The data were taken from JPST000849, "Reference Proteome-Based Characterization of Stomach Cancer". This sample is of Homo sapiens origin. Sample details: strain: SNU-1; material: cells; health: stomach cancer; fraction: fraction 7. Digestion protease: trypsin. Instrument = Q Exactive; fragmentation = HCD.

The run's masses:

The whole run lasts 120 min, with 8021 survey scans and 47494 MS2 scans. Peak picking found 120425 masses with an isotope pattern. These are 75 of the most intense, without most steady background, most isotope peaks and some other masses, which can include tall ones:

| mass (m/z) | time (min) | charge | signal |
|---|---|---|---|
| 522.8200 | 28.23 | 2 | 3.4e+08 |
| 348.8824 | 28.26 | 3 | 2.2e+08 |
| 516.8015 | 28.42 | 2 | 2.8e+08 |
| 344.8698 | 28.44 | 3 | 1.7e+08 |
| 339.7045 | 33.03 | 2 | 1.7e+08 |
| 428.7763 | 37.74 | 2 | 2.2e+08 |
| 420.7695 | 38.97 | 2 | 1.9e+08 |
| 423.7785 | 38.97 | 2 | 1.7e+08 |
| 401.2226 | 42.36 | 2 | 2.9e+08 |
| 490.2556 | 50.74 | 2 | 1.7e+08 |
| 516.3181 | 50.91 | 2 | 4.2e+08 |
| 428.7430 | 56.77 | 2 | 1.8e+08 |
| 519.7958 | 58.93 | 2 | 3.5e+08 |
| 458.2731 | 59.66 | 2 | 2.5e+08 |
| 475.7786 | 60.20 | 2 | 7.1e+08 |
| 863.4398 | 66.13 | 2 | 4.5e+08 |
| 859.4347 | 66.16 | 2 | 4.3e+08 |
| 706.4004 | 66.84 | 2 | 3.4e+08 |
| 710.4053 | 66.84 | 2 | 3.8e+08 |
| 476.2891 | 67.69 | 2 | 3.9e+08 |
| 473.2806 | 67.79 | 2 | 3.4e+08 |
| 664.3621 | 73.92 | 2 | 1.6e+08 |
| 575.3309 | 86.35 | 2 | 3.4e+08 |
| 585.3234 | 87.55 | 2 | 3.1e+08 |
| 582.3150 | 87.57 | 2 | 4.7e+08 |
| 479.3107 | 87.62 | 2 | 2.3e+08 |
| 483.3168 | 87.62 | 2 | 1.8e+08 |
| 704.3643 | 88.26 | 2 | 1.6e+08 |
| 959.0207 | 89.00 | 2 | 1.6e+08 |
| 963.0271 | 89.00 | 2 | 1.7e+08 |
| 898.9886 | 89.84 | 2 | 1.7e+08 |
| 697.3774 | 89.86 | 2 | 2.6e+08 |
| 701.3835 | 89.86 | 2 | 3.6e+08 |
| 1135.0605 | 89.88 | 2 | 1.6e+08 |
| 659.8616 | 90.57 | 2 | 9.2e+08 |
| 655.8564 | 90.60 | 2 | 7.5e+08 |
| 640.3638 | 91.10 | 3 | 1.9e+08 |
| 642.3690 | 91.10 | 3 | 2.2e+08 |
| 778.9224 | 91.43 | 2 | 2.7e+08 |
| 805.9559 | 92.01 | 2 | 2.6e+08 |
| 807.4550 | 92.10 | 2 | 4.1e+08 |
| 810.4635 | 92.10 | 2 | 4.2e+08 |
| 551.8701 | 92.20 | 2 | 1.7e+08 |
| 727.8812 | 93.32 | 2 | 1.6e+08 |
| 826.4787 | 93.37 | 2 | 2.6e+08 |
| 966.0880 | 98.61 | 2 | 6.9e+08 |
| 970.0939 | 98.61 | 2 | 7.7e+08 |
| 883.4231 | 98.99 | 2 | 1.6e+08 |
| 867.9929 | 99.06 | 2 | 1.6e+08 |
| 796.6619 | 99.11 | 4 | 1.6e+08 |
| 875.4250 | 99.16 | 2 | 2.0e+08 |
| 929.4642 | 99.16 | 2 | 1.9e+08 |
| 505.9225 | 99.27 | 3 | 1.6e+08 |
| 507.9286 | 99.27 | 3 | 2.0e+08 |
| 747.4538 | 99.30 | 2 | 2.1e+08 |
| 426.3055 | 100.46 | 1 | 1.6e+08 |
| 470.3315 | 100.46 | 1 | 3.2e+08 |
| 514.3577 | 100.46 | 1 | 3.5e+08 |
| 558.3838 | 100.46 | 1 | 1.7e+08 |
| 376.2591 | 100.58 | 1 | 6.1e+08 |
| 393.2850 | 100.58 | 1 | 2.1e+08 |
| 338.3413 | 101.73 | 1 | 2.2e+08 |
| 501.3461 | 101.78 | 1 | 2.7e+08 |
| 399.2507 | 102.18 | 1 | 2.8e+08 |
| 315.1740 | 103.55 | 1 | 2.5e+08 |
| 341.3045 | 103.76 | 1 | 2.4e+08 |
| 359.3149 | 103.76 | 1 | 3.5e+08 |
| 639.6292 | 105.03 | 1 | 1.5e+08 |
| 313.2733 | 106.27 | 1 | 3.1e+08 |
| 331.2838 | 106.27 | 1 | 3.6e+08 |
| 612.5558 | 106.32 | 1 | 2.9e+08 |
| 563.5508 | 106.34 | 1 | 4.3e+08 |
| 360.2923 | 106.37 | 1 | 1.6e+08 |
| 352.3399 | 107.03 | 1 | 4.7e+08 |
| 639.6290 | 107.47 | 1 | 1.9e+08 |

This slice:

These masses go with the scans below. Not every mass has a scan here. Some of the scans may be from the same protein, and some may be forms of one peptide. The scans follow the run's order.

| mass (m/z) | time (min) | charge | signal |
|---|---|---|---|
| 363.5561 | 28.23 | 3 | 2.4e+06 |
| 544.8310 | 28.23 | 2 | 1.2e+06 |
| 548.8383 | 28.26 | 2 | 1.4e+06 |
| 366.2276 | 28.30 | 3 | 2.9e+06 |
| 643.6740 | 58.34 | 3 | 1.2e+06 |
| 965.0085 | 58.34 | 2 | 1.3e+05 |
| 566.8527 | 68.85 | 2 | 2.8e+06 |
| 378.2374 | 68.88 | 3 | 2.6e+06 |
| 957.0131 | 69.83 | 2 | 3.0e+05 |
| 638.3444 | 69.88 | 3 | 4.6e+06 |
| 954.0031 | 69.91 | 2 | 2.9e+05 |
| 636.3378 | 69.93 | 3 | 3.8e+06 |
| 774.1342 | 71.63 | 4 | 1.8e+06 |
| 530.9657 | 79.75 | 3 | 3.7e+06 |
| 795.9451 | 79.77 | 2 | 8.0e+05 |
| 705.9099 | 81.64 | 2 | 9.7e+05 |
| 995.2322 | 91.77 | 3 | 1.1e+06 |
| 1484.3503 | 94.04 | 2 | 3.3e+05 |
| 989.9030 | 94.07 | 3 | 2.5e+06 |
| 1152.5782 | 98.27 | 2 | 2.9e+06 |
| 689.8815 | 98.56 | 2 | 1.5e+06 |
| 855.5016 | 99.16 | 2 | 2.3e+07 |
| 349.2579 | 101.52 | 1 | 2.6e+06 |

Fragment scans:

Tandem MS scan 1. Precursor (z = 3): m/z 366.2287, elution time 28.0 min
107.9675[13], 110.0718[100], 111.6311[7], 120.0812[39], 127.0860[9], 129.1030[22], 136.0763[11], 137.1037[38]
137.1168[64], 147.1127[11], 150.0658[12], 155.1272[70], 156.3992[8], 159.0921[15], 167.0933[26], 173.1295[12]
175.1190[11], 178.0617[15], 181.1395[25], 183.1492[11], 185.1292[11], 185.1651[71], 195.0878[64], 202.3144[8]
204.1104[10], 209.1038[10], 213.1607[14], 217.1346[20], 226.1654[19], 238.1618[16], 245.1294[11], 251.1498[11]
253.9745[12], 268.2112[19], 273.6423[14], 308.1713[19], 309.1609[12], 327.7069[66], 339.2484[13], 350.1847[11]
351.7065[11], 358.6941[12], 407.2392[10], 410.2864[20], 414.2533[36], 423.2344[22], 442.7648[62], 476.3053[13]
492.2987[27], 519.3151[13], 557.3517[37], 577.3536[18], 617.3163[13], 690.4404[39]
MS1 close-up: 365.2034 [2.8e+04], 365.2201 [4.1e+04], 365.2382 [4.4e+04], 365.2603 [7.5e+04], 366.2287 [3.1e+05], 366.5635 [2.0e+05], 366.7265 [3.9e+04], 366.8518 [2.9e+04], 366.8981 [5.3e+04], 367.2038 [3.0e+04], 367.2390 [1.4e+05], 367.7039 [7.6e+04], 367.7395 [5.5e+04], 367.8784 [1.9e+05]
Candidates, best first: {"IVGHLTHALK(+8)": 0.99}
Identified fragments: Imm-H at 110.0718, a(2)+ at 185.1651, y(1)+ at 155.1272, y(1)-H2O+ at 137.1168, y(8)++ at 442.7648, y(6)+ at 690.4404, y(7)++ at 414.2533, y(9)++ at 492.2987, int(LTHA) at 423.2344, int(GHL) at 308.1713, y(2)+ at 268.2112, y(5)+ at 577.3536, b(2)+ at 213.1607, y(4)+ at 476.3053, y(3)+ at 339.2484, b(4)+ at 407.2392

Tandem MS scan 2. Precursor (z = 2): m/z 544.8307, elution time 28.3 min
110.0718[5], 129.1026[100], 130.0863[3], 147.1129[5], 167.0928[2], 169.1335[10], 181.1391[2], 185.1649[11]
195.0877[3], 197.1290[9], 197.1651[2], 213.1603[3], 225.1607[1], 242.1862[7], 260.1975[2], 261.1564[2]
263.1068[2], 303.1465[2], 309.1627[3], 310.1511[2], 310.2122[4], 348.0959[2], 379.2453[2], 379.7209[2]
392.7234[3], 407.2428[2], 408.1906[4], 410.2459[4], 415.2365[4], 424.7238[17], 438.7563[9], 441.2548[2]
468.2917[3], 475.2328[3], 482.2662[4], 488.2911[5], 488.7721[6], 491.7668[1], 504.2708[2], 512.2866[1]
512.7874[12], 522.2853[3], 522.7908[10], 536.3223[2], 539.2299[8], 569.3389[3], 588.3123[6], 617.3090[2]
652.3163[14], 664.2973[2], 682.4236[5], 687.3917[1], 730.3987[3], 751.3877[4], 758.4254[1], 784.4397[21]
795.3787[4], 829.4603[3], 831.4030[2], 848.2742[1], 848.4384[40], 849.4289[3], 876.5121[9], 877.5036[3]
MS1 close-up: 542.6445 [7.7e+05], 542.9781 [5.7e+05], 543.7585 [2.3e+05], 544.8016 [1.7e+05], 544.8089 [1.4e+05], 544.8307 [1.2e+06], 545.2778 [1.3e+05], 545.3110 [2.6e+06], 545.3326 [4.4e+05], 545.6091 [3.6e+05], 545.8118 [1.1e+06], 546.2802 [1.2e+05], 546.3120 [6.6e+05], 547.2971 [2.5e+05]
Relative to scan 1, the neutral mass is about 8.02 Da lighter. Shared peaks include scan 1's b(2)+ and b(4)+. Moved by the same mass: scan 1's y(1)+ to 147.1129, y(2)+ to 260.1975, y(4)+ to 468.2917, y(5)+ to 569.3389, y(6)+ to 682.4236.
Candidates, best first: {"IVGHLTHALK": 0.99}
Identified fragments: y(1)-H2O+ at 129.1026, a(2)+ at 185.1649, y(8)++ at 438.7563, y(8)+ at 876.5121, a(3)+ at 242.1862, y(1)+ at 147.1129, y(9)++ at 488.2911, Imm-H at 110.0718, y(6)+ at 682.4236, y(7)++ at 410.2459, b(8)++ at 415.2365, y(5)+ at 569.3389, b(2)+ at 213.1603, y(1)-NH3+ at 130.0863, y(4)+ at 468.2917, b(8)+ at 829.4603, y(2)+ at 260.1975, a(4)+ at 379.2453, b(7)++ at 379.7209, parent-NH3++ at 536.3223, int(THA) at 310.1511, b(4)+ at 407.2428, b(7)+ at 758.4254

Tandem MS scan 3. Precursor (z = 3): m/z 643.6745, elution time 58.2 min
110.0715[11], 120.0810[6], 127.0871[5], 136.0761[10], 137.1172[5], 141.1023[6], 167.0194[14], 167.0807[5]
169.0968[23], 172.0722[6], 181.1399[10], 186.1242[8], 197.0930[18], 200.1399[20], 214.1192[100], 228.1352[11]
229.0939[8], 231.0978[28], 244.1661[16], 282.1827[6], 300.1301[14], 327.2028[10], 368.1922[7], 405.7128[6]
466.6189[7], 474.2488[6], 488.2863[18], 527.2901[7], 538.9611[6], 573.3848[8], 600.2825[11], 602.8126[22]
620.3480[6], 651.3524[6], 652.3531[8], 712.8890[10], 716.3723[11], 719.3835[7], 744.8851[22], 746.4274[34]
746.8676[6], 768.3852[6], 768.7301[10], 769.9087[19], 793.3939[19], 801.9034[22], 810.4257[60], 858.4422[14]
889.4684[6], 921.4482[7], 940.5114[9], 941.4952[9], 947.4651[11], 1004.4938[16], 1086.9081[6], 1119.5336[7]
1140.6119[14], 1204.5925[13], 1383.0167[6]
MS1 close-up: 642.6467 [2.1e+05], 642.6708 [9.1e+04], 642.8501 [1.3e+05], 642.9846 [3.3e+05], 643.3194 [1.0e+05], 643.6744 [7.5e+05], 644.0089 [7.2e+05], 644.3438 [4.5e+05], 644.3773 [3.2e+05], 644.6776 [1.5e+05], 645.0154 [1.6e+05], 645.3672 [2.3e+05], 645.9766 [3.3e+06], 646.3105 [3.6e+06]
Candidates, best first: {"VNINGGAVSLGHPIGM(ox)SGAR(+6)": 0.99}
Identified fragments: b(2)+ at 214.1192, y(8)+ at 810.4257, y(8)-CH4SO+ at 746.4274, y(12)++ at 602.8126, y(16)++ at 744.8851, y(17)++ at 801.9034, int(NI-CO) at 200.1399, y(8)-NH3+ at 793.3939, y(17)-CH4SO++ at 769.9087, b(2)-NH3+ at 197.0930, y(10)+ at 1004.4938, y(18)++ at 858.4422, int(NGGA) at 300.1301, y(12)-CH4SO+ at 1140.6119, Imm-H at 110.0715, y(6)+ at 600.2825, y(9)+ at 947.4651, int(NI) at 228.1352, y(15)++ at 716.3723, y(1)+ at 181.1399, b(3)+ at 327.2028, y(16)-CH4SO++ at 712.8890, int(NGG) at 229.0939, a(2)+ at 186.1242, y(13)++ at 652.3531, y(8)++ at 405.7128, y(9)++ at 474.2488, y(13)-CH4SO++ at 620.3480, int(NG) at 172.0722

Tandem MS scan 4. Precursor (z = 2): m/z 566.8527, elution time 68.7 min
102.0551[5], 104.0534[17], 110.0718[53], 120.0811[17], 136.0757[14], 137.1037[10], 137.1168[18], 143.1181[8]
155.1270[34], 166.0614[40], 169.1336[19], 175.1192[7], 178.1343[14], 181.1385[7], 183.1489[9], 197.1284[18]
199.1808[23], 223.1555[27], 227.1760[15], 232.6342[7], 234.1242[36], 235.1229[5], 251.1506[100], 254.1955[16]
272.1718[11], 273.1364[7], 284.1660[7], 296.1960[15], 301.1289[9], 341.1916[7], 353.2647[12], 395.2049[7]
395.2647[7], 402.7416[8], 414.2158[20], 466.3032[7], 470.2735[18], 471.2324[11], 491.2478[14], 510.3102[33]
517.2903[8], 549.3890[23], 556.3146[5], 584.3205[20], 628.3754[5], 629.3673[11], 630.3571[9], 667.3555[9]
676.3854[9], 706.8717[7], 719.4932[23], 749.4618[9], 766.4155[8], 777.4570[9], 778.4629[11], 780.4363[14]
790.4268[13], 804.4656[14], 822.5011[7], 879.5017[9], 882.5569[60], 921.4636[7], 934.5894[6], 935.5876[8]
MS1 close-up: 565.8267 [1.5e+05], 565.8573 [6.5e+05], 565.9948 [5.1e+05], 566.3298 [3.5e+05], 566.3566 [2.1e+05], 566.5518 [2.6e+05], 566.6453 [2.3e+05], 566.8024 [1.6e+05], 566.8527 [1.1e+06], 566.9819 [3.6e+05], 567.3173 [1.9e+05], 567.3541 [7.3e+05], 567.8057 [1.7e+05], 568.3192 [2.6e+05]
Candidates, best first: {"LHYGLPVVVK(+8)": 0.99}
Identified fragments: b(2)+ at 251.1506, y(8)+ at 882.5569, Imm-H at 110.0718, y(1)+ at 155.1270, y(9)++ at 510.3102, a(2)+ at 223.1555, y(5)+ at 549.3890, y(7)+ at 719.4932, b(3)+ at 414.2158, b(5)+ at 584.3205, int(PV-CO) at 169.1336, int(PV) at 197.1284, y(1)-H2O+ at 137.1168, y(2)+ at 254.1955, int(PVV) at 296.1960, b(7)+ at 780.4363, Imm-Y at 136.0757, y(3)+ at 353.2647, b(4)+ at 471.2324, b(8)+ at 879.5017, int(HY) at 301.1289, int(HY-CO) at 273.1364, int(PVVV) at 395.2647, b(6)++ at 341.1916

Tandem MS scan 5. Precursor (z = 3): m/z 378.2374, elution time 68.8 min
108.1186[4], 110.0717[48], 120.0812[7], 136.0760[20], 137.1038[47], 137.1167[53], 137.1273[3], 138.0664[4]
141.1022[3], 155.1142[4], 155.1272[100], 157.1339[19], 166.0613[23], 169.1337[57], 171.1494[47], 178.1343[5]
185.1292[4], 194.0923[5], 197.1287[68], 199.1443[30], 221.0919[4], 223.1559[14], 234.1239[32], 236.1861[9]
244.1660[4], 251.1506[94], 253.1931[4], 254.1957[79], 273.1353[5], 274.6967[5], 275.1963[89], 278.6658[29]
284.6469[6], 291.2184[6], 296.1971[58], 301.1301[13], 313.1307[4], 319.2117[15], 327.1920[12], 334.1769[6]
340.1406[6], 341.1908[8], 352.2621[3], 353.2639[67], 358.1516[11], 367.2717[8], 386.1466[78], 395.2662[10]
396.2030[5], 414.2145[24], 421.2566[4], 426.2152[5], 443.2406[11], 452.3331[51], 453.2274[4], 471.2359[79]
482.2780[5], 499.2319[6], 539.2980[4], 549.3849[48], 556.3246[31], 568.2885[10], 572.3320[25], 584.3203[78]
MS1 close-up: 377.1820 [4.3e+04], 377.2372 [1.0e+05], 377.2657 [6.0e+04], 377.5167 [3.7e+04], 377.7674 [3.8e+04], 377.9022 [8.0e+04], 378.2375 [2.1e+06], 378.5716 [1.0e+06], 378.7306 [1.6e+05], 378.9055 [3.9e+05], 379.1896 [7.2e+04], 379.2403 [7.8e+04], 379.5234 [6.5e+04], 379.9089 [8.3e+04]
The same neutral mass as scan 4, in a different charge state and at about the same time. Shared peaks include that scan's b(3)+, b(4)+, b(5)+, b(6)++, y(1)+, y(2)+, y(3)+ and y(5)+.
Candidates, best first: {"LHYGLPVVVK(+8)": 0.99}
Identified fragments: y(1)+ at 155.1272, b(2)+ at 251.1506, y(5)++ at 275.1963, b(4)+ at 471.2359, y(2)+ at 254.1957, b(5)+ at 584.3203, int(PV) at 197.1287, y(3)+ at 353.2639, int(PVV) at 296.1971, int(PV-CO) at 169.1337, y(1)-H2O+ at 137.1167, y(4)+ at 452.3331, y(5)+ at 549.3849, Imm-H at 110.0717, int(VV-CO) at 171.1494, a(5)+ at 556.3246, int(VV) at 199.1443, b(3)+ at 414.2145, Imm-Y at 136.0760, a(2)+ at 223.1559, int(HY) at 301.1301, int(HYG) at 358.1516, a(4)+ at 443.2406, int(PVVV) at 395.2662, y(2)-H2O+ at 236.1861, b(6)++ at 341.1908, int(YGL) at 334.1769, b(3)-H2O+ at 396.2030, int(HY-CO) at 273.1353, int(YG) at 221.0919, b(4)-H2O+ at 453.2274

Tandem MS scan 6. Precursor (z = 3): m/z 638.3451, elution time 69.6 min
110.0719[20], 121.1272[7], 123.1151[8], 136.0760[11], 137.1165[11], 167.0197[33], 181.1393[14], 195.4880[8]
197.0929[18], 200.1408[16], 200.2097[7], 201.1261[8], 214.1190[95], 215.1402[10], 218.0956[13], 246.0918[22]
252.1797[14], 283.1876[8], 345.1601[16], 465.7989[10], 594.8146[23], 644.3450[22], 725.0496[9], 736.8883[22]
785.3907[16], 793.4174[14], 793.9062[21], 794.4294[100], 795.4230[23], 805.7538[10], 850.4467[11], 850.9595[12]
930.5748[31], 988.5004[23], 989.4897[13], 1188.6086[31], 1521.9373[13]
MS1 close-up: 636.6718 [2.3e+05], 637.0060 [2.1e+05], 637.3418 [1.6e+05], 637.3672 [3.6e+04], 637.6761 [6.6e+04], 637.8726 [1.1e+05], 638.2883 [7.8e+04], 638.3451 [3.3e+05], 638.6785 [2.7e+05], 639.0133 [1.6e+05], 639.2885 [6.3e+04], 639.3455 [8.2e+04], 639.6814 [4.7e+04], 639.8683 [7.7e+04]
Relative to scan 3, this peptide measures about 15.99 Da lighter. The peaks in common include that scan's b(2)+ and y(1)+. Shifted by that mass, divided by the ion's charge: scan 3's y(8)+ to 794.4294, y(10)+ to 988.5004, y(12)++ to 594.8146, y(13)++ to 644.3450, y(16)++ to 736.8883.
Candidates, best first: {"VNINGGAVSLGHPIGMSGAR(+6)": 0.90}
Identified fragments: y(8)+ at 794.4294, b(2)+ at 214.1190, y(12)+ at 1188.6086, y(10)+ at 988.5004, y(12)++ at 594.8146, y(13)++ at 644.3450, y(16)++ at 736.8883, y(17)++ at 793.9062, Imm-H at 110.0719, b(2)-NH3+ at 197.0929, y(17)-NH3++ at 785.3907, y(2)+ at 252.1797, y(1)+ at 181.1393, y(18)++ at 850.4467

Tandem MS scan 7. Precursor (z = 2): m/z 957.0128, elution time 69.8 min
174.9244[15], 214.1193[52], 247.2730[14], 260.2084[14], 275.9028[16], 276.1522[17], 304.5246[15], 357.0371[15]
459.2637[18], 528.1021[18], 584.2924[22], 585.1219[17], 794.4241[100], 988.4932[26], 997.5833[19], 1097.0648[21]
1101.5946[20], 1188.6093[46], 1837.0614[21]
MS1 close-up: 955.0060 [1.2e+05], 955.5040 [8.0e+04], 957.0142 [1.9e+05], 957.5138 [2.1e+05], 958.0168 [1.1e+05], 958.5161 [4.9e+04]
Same neutral mass as scan 6, at another charge and at about the same time. The peaks in common include that scan's b(2)+, y(8)+, y(10)+ and y(12)+.
Candidates, best first: {"VNINGGAVSLGHPIGMSGAR(+6)": 0.90}
Identified fragments: y(8)+ at 794.4241, b(2)+ at 214.1193, y(12)+ at 1188.6093, y(10)+ at 988.4932, y(6)+ at 584.2924, y(11)+ at 1101.5946

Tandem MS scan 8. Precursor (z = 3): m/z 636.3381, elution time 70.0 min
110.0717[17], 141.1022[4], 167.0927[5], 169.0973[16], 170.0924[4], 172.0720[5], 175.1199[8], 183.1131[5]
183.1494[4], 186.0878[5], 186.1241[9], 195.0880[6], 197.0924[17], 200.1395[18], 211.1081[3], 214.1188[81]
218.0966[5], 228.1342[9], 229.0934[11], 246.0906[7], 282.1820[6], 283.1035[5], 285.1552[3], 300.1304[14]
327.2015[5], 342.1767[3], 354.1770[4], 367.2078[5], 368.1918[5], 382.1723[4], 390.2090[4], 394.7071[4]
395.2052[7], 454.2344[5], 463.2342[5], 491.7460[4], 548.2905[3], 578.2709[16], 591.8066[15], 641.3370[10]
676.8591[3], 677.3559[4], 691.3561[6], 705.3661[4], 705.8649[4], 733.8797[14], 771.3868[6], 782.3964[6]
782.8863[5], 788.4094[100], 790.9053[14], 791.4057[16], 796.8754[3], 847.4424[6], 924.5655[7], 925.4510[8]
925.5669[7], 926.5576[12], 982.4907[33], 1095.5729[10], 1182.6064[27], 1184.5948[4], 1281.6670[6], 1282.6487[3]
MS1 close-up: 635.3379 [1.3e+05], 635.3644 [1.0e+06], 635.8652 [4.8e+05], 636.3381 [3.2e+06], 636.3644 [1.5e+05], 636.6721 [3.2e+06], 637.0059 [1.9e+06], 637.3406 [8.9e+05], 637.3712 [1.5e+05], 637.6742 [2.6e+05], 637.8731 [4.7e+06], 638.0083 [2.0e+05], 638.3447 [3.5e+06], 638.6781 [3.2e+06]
Compared with scan 7, this peptide measures about 6.02 Da lighter. Shared peaks include that scan's b(2)+. Shifted by that mass: scan 7's y(6)+ to 578.2709, y(8)+ to 788.4094, y(10)+ to 982.4907, y(11)+ to 1095.5729, y(12)+ to 1182.6064.
Candidates, best first: {"VNINGGAVSLGHPIGMSGAR": 0.99}
Identified fragments: y(8)+ at 788.4094, b(2)+ at 214.1188, y(10)+ at 982.4907, y(12)+ at 1182.6064, int(NI-CO) at 200.1395, b(2)-NH3+ at 197.0924, Imm-H at 110.0717, y(6)+ at 578.2709, y(17)++ M+1 at 791.4057, y(12)++ at 591.8066, y(16)++ at 733.8797, y(17)++ at 790.9053, int(NGGA) at 300.1304, int(NGG) at 229.0934, y(11)+ at 1095.5729, y(13)++ at 641.3370, a(2)+ at 186.1241, int(NI) at 228.1342, y(1)+ at 175.1199, int(SLGH) at 395.2052, y(7)+ at 691.3561, int(GH) at 195.0880, y(13)+ at 1281.6670, y(8)-NH3+ at 771.3868, y(17)-NH3++ at 782.3964, y(18)++ at 847.4424, int(GH-CO) at 167.0927, y(9)++ at 463.2342, int(GGA) at 186.0878, b(3)+ at 327.2015, int(NG) at 172.0720, y(9)-H2O++ at 454.2344, y(15)++ M+1 at 705.8649, y(4)+ at 390.2090, y(8)++ at 394.7071, y(14)++ M+1 at 677.3559, y(15)++ at 705.3661, y(10)++ at 491.7460, int(NIN) at 342.1767, y(11)++ at 548.2905, int(ING) at 285.1552, y(14)++ at 676.8591

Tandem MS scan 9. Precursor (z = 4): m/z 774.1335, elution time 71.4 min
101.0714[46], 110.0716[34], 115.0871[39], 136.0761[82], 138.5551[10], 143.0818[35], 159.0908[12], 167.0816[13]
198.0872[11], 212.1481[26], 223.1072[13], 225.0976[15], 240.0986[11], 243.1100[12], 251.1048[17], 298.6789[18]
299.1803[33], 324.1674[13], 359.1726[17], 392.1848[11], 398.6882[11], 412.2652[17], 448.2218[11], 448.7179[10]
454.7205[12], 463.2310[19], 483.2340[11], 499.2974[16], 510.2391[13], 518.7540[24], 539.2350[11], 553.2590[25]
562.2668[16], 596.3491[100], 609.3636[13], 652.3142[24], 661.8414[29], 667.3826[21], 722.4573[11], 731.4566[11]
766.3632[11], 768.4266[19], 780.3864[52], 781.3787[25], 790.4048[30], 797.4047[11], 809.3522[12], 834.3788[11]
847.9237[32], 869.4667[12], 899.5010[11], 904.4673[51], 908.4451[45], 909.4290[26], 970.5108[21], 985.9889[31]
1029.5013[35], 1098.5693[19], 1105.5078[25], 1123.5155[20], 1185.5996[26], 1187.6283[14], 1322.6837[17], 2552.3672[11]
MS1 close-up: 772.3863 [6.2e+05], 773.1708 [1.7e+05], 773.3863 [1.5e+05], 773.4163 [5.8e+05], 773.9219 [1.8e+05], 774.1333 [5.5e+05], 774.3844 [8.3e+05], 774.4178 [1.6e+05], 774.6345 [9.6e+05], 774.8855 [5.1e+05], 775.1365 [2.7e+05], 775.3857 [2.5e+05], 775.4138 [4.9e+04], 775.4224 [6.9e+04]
Candidates, best first: {"AAVSHWQQQSYLDSGIHSGATTTAPSLSGK(+8)": 0.99}
Identified fragments: y(6)+ at 596.3491, Imm-Y at 136.0761, b(7)+ at 780.3864, y(19)++ at 904.4673, Imm-Q at 101.0714, b(8)+ at 908.4451, a(2)+ at 115.0871, y(21)++ at 1029.5013, b(2)+ at 143.0818, Imm-H at 110.0716, y(3)+ at 299.1803, y(18)++ at 847.9237, y(20)++ at 985.9889, y(17)++ at 790.4048, y(14)++ at 661.8414, y(2)+ at 212.1481, y(13)+ at 1185.5996, b(10)-H2O++ at 553.2590, b(10)-H2O+ at 1105.5078, b(6)+ at 652.3142, b(9)++ at 518.7540, y(7)+ at 667.3826, y(10)+ at 970.5108, b(10)+ at 1123.5155, y(12)+ at 1098.5693, y(8)+ at 768.4266, y(6)++ at 298.6789, y(4)+ at 412.2652, y(14)+ at 1322.6837, b(10)++ at 562.2668, y(5)+ at 499.2974, int(SH) at 225.0976, b(9)-NH3++ at 510.2391, int(VSH) at 324.1674, y(9)+ at 869.4667, Imm-W at 159.0908, b(8)++ at 454.7205, int(SHWQ) at 539.2350, b(5)-H2O+ at 448.2218

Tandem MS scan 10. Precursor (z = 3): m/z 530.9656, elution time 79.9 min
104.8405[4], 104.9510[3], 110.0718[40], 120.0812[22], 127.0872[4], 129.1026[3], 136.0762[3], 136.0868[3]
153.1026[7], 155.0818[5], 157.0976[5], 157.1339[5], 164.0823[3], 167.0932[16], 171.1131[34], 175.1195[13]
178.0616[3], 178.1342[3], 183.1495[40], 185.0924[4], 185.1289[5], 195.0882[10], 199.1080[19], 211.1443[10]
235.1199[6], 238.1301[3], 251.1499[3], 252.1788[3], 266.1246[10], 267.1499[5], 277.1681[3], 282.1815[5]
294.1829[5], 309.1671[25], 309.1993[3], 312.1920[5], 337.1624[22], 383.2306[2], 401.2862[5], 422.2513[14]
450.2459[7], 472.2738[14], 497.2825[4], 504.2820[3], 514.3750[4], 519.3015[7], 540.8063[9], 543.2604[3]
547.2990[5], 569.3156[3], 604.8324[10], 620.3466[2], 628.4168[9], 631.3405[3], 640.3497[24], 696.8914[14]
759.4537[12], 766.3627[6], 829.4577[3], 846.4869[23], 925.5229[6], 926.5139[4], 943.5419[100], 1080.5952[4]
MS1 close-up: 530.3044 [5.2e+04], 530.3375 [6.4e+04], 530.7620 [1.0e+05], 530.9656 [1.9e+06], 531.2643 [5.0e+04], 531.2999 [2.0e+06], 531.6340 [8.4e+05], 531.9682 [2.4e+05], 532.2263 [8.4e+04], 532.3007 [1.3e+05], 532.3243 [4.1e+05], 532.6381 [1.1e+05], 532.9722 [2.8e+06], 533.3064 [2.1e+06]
Candidates, best first: {"TPIAAGHPSMNLLLR": 0.99}
Identified fragments: y(8)+ at 943.5419, int(PI-CO) at 183.1495, Imm-H at 110.0718, a(2)+ at 171.1131, y(12)++ at 640.3497, y(7)+ at 846.4869, int(AAGH) at 337.1624, b(2)+ at 199.1080, int(GH-CO) at 167.0932, y(13)++ at 696.8914, y(8)++ at 472.2738, y(1)+ at 175.1195, y(6)+ at 759.4537, int(PI) at 211.1443, y(11)++ at 604.8324, int(GH) at 195.0882, int(AGH) at 266.1246, y(5)+ at 628.4168, y(9)++ at 540.8063, int(HP) at 235.1199, y(8)-H2O+ at 925.5229, b(3)+ at 312.1920, int(PIA) at 282.1815, int(IA) at 185.1289, int(PIAAGH) at 547.2990, y(3)+ at 401.2862, int(IA-CO) at 157.1339, int(PS-CO) at 157.0976, b(3)-H2O+ at 294.1829, y(14)+++ at 497.2825, y(8)-NH3+ at 926.5139, int(PS) at 185.0924, y(9)+ at 1080.5952, y(4)+ at 514.3750, y(12)-H2O++ at 631.3405, int(PSMNL) at 543.2604, y(10)++ at 569.3156, y(7)-NH3+ at 829.4577, b(4)+ at 383.2306

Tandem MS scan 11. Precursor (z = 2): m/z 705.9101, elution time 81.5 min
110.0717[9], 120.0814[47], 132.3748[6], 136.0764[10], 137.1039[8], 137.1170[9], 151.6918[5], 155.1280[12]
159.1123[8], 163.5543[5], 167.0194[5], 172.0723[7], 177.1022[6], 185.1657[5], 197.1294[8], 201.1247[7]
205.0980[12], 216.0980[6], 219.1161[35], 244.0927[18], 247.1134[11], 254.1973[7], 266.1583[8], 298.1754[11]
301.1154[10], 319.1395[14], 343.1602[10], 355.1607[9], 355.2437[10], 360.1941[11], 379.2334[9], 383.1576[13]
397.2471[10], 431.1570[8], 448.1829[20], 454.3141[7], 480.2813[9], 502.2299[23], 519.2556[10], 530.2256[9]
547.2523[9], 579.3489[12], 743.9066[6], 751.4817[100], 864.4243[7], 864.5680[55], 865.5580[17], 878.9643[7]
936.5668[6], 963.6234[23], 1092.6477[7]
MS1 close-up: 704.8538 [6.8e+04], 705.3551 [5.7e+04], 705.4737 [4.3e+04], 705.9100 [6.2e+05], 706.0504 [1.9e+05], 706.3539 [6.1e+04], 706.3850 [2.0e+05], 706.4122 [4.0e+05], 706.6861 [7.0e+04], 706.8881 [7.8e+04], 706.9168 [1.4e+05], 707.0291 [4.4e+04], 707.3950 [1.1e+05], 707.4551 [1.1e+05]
Candidates, best first: {"FGNEVIPVTVTVK(+8)": 0.99}
Identified fragments: y(7)+ at 751.4817, y(8)+ at 864.5680, Imm-F at 120.0814, y(9)+ at 963.6234, b(4)+ at 448.1829, int(NE) at 244.0927, b(3)+ at 319.1395, y(1)+ at 155.1280, b(2)+ at 205.0980, int(PVT) at 298.1754, y(3)+ at 355.2437, a(5)+ at 519.2556, int(GNE) at 301.1154, int(PVTV) at 397.2471, int(NEV) at 343.1602, y(1)-H2O+ at 137.1170, b(5)-NH3+ at 530.2256, b(5)+ at 547.2523, int(PV) at 197.1294, b(4)-NH3+ at 431.1570, int(GN) at 172.0723, y(2)+ at 254.1973, y(4)+ at 454.3141, int(VT) at 201.1247, a(2)+ at 177.1022, int(NE-CO) at 216.0980

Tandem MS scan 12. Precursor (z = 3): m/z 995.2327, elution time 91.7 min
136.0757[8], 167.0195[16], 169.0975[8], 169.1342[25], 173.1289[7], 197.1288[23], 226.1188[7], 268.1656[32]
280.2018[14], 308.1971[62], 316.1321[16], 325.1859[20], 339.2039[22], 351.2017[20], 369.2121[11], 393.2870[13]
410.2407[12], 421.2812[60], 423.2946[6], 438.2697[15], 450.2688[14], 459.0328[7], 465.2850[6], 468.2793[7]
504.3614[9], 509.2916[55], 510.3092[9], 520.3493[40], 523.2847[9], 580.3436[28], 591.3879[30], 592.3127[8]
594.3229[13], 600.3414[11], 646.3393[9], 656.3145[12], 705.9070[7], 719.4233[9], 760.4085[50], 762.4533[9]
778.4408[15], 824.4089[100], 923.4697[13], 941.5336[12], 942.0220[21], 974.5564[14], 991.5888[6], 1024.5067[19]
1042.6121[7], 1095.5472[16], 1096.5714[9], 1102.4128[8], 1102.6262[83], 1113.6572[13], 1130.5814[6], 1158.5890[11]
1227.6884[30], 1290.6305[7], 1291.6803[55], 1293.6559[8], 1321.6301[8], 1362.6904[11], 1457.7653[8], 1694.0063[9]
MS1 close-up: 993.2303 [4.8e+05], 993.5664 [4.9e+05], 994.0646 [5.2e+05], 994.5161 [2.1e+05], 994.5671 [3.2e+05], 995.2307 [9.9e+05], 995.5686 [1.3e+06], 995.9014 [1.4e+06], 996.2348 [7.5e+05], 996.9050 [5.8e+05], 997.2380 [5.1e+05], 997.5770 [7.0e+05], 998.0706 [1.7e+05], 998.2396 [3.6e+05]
Candidates, best first: {"APAVAVAPTPVQPPIIVAPVATVPAM(ox)PQEK(+8)": 0.90}
Identified fragments: y(7)+ at 824.4089, b(12)+ at 1102.6262, int(PPI) at 308.1971, int(PPII) at 421.2812, y(12)+ at 1291.6803, y(7)-CH4SO+ at 760.4085, int(PPIIV) at 520.3493, int(PAV) at 268.1656, int(PPIIVA) at 591.3879, b(7)+ at 580.3436, b(4)+ at 339.2039, int(PVQ) at 325.1859, y(9)+ at 1024.5067, int(PAM(ox)) at 316.1321, y(10)+ at 1095.5472, b(9)+ at 778.4408, int(PAVAV) at 438.2697, b(11)+ at 974.5564, y(8)+ at 923.4697, b(5)+ at 410.2407, y(5)+ at 656.3145, y(18)++ at 941.5336, int(VAPT) at 369.2121, int(PTPVQ) at 523.2847, y(12)++ at 646.3393, b(2)+ at 169.0975, y(5)-CH4SO+ at 592.3127, int(PVATV) at 468.2793, int(PIIV) at 423.2946

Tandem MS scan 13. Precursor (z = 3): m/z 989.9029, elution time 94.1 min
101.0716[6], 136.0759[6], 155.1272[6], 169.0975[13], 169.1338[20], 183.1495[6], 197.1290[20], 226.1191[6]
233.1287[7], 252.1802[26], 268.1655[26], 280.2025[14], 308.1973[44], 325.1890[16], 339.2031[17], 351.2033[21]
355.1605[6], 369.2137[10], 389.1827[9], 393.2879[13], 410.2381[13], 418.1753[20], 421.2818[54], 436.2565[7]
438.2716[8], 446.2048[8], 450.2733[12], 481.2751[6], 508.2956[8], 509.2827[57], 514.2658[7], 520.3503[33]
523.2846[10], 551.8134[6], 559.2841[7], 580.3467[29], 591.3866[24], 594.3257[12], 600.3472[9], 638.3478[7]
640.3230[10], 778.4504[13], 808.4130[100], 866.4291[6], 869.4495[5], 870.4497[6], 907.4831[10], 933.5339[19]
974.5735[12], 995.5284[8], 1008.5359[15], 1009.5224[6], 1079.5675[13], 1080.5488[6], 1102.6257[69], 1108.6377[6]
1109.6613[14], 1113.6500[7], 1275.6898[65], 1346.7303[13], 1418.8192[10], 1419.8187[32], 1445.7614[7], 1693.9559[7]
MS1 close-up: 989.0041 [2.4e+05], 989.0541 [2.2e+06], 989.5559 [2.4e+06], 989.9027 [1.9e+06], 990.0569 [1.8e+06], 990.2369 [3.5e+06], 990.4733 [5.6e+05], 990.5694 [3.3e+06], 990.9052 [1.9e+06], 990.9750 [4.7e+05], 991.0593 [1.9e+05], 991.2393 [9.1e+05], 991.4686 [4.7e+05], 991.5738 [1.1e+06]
Compared with scan 12, the neutral mass is about 15.99 Da lighter. The peaks in common include scan 12's b(2)+, b(4)+, b(5)+, b(7)+, b(9)+, b(11)+ and b(12)+. Moved by the same mass: that scan's y(5)+ to 640.3230, y(7)+ to 808.4130, y(8)+ to 907.4831, y(9)+ to 1008.5359, y(10)+ to 1079.5675.
Candidates, best first: {"APAVAVAPTPVQPPIIVAPVATVPAMPQEK(+8)": 0.98}
Identified fragments: y(7)+ at 808.4130, b(12)+ at 1102.6257, y(12)+ at 1275.6898, y(4)+ at 509.2827, int(PPII) at 421.2818, int(PPI) at 308.1973, int(PPIIV) at 520.3503, b(7)+ at 580.3467, int(PAV) at 268.1655, int(PPIIVA) at 591.3866, int(PV) at 197.1290, int(PV-CO) at 169.1338, y(18)++ at 933.5339, b(4)+ at 339.2031, int(PVQ) at 325.1890, y(9)+ at 1008.5359, b(5)+ at 410.2381, y(13)+ at 1346.7303, y(10)+ at 1079.5675, b(2)+ at 169.0975, b(9)+ at 778.4504, b(11)+ at 974.5735, y(8)+ at 907.4831, y(5)+ at 640.3230, int(PTPVQ) at 523.2846, int(VAPT) at 369.2137, int(PAVAV) at 438.2716, int(QPPI) at 436.2565, y(12)++ at 638.3478, int(QP) at 226.1191, int(PQE) at 355.1605, y(1)+ at 155.1272, Imm-Q at 101.0716

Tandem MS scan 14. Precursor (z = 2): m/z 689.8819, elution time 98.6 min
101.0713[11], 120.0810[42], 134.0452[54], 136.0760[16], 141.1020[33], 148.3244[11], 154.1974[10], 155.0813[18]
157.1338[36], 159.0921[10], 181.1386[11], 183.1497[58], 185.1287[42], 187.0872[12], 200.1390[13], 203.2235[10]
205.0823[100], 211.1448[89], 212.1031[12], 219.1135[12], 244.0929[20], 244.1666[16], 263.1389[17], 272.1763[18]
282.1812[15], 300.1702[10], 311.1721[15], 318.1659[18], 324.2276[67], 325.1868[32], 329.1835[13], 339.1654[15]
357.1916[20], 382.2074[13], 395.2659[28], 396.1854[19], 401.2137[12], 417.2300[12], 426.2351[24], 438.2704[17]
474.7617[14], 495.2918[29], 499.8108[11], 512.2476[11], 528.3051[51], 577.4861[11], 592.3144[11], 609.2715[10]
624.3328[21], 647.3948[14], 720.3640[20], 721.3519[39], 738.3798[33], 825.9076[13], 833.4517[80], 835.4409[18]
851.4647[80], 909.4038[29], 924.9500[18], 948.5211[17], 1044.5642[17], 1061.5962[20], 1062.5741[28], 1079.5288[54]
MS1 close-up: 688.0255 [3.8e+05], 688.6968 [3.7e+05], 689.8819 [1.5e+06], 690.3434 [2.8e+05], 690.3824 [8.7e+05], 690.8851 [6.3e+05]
Candidates, best first: {"EGGLGPLNIPLLAD": 0.99}
Identified fragments: y(2)+ at 205.0823, b(9)-H2O+ at 833.4517, b(9)+ at 851.4647, int(IPL) at 324.2276, y(1)+ at 134.0452, y(5)+ at 528.3051, b(8)-NH3+ at 721.3519, b(8)+ at 738.3798, int(PLN) at 325.1868, int(PLLA) at 395.2659, b(7)+ at 624.3328, b(3)+ at 244.0929, b(11)+ at 1061.5962, b(8)-H2O+ at 720.3640, b(5)-H2O+ at 396.1854, y(3)+ at 318.1659, int(PLNI) at 438.2704, b(10)+ at 948.5211, b(11)-NH3+ at 1044.5642, b(4)-H2O+ at 339.1654, int(GPLN) at 382.2074

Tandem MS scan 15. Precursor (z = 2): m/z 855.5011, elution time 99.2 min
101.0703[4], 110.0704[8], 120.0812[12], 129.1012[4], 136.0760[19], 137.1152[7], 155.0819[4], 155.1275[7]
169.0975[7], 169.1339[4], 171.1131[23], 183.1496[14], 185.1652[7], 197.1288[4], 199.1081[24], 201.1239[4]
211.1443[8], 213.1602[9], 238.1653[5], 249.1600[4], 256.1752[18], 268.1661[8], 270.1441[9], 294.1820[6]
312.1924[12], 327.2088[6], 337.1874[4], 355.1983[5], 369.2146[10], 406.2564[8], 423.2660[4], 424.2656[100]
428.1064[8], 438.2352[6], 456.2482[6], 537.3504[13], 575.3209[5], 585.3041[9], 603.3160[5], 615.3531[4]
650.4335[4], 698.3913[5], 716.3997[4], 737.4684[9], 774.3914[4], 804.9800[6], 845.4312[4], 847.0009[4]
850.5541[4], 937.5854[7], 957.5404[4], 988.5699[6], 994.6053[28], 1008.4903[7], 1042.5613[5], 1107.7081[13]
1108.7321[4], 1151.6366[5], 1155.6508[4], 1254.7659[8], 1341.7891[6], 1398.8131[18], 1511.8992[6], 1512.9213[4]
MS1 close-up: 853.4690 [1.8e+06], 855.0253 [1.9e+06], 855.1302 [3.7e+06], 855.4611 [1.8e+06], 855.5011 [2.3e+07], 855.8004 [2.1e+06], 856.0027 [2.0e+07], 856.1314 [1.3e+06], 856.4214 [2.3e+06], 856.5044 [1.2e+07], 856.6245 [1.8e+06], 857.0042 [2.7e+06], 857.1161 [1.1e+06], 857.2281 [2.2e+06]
Candidates, best first: {"TPIGSFLGSLSLLPATK(+8)": 0.99}
Identified fragments: y(4)+ at 424.2656, y(10)+ at 994.6053, b(2)+ at 199.1081, a(2)+ at 171.1131, y(14)+ at 1398.8131, y(2)+ at 256.1752, int(PI-CO) at 183.1496, y(5)+ at 537.3504, b(3)+ at 312.1924, Imm-F at 120.0812, b(4)+ at 369.2146, b(6)-H2O+ at 585.3041, int(PAT) at 270.1441, y(7)+ at 737.4684, int(PI) at 211.1443, y(4)-H2O+ at 406.2564, y(12)+ at 1254.7659, int(PIG) at 268.1661, int(PA) at 169.0975, y(1)-H2O+ at 137.1152, y(1)+ at 155.1275, y(9)+ at 937.5854, b(5)+ at 456.2482, y(13)+ at 1341.7891, y(15)+ at 1511.8992, b(3)-H2O+ at 294.1820, y(16)++ at 804.9800, b(5)-H2O+ at 438.2352, y(3)+ at 327.2088, b(7)-H2O+ at 698.3913, int(PIGS) at 355.1983, a(6)+ at 575.3209, b(6)+ at 603.3160, y(2)-H2O+ at 238.1653, b(11)-H2O+ at 1042.5613, b(7)+ at 716.3997, y(8)+ at 850.5541, int(PIGSFL) at 615.3531, int(SL) at 201.1239, b(12)-H2O+ at 1155.6508, y(6)+ at 650.4335

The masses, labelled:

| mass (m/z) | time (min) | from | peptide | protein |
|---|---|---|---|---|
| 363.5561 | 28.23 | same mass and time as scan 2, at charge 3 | IVGHLTHALK | ACAT1 |
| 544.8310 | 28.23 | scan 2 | IVGHLTHALK | ACAT1 |
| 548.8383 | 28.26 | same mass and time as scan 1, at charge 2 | IVGHLTHALK(+8) | ACAT1 |
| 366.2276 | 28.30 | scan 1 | IVGHLTHALK(+8) | ACAT1 |
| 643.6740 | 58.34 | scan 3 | VNINGGAVSLGHPIGM(ox)SGAR(+6) | ACAT1 |
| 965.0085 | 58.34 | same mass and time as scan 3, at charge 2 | VNINGGAVSLGHPIGM(ox)SGAR(+6) | ACAT1 |
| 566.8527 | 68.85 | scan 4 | LHYGLPVVVK(+8) | CTNNB1 |
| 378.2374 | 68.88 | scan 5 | LHYGLPVVVK(+8) | CTNNB1 |
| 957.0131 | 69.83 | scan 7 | VNINGGAVSLGHPIGMSGAR(+6) | ACAT1 |
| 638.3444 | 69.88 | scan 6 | VNINGGAVSLGHPIGMSGAR(+6) | ACAT1 |
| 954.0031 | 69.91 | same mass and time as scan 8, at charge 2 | VNINGGAVSLGHPIGMSGAR | ACAT1 |
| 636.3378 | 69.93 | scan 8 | VNINGGAVSLGHPIGMSGAR | ACAT1 |
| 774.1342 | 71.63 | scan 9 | AAVSHWQQQSYLDSGIHSGATTTAPSLSGK(+8) | CTNNB1 |
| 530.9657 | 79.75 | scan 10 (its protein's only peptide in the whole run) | TPIAAGHPSMNLLLR | IDH3A (rests on one peptide) |
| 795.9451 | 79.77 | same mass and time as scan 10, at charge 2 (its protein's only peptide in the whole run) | TPIAAGHPSMNLLLR | IDH3A (rests on one peptide) |
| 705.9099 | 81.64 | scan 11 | FGNEVIPVTVTVK(+8) | ACAT1 |
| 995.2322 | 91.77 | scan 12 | APAVAVAPTPVQPPIIVAPVATVPAM(ox)PQEK(+8) | RRBP1 |
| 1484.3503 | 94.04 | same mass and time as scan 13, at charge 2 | APAVAVAPTPVQPPIIVAPVATVPAMPQEK(+8) | RRBP1 |
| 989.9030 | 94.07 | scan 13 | APAVAVAPTPVQPPIIVAPVATVPAMPQEK(+8) | RRBP1 |
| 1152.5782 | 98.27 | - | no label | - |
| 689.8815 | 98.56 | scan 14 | EGGLGPLNIPLLAD | PRDX2 |
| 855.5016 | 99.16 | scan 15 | TPIGSFLGSLSLLPATK(+8) | ACAT1 |
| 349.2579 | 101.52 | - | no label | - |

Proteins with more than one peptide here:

- Scans 1, 2, 3, 6, 7, 8, 11 and 15: 4 peptides of Acetyl-CoA acetyltransferase, mitochondrial (ACAT1, P24752). These scans cover residues 50-66, 231-243 and 374-403 of its 427 residues.
- Scans 4, 5 and 9: 2 peptides of Catenin beta-1 (CTNNB1, P35222). These scans cover residues 20-49 and 487-496 of its 781 residues.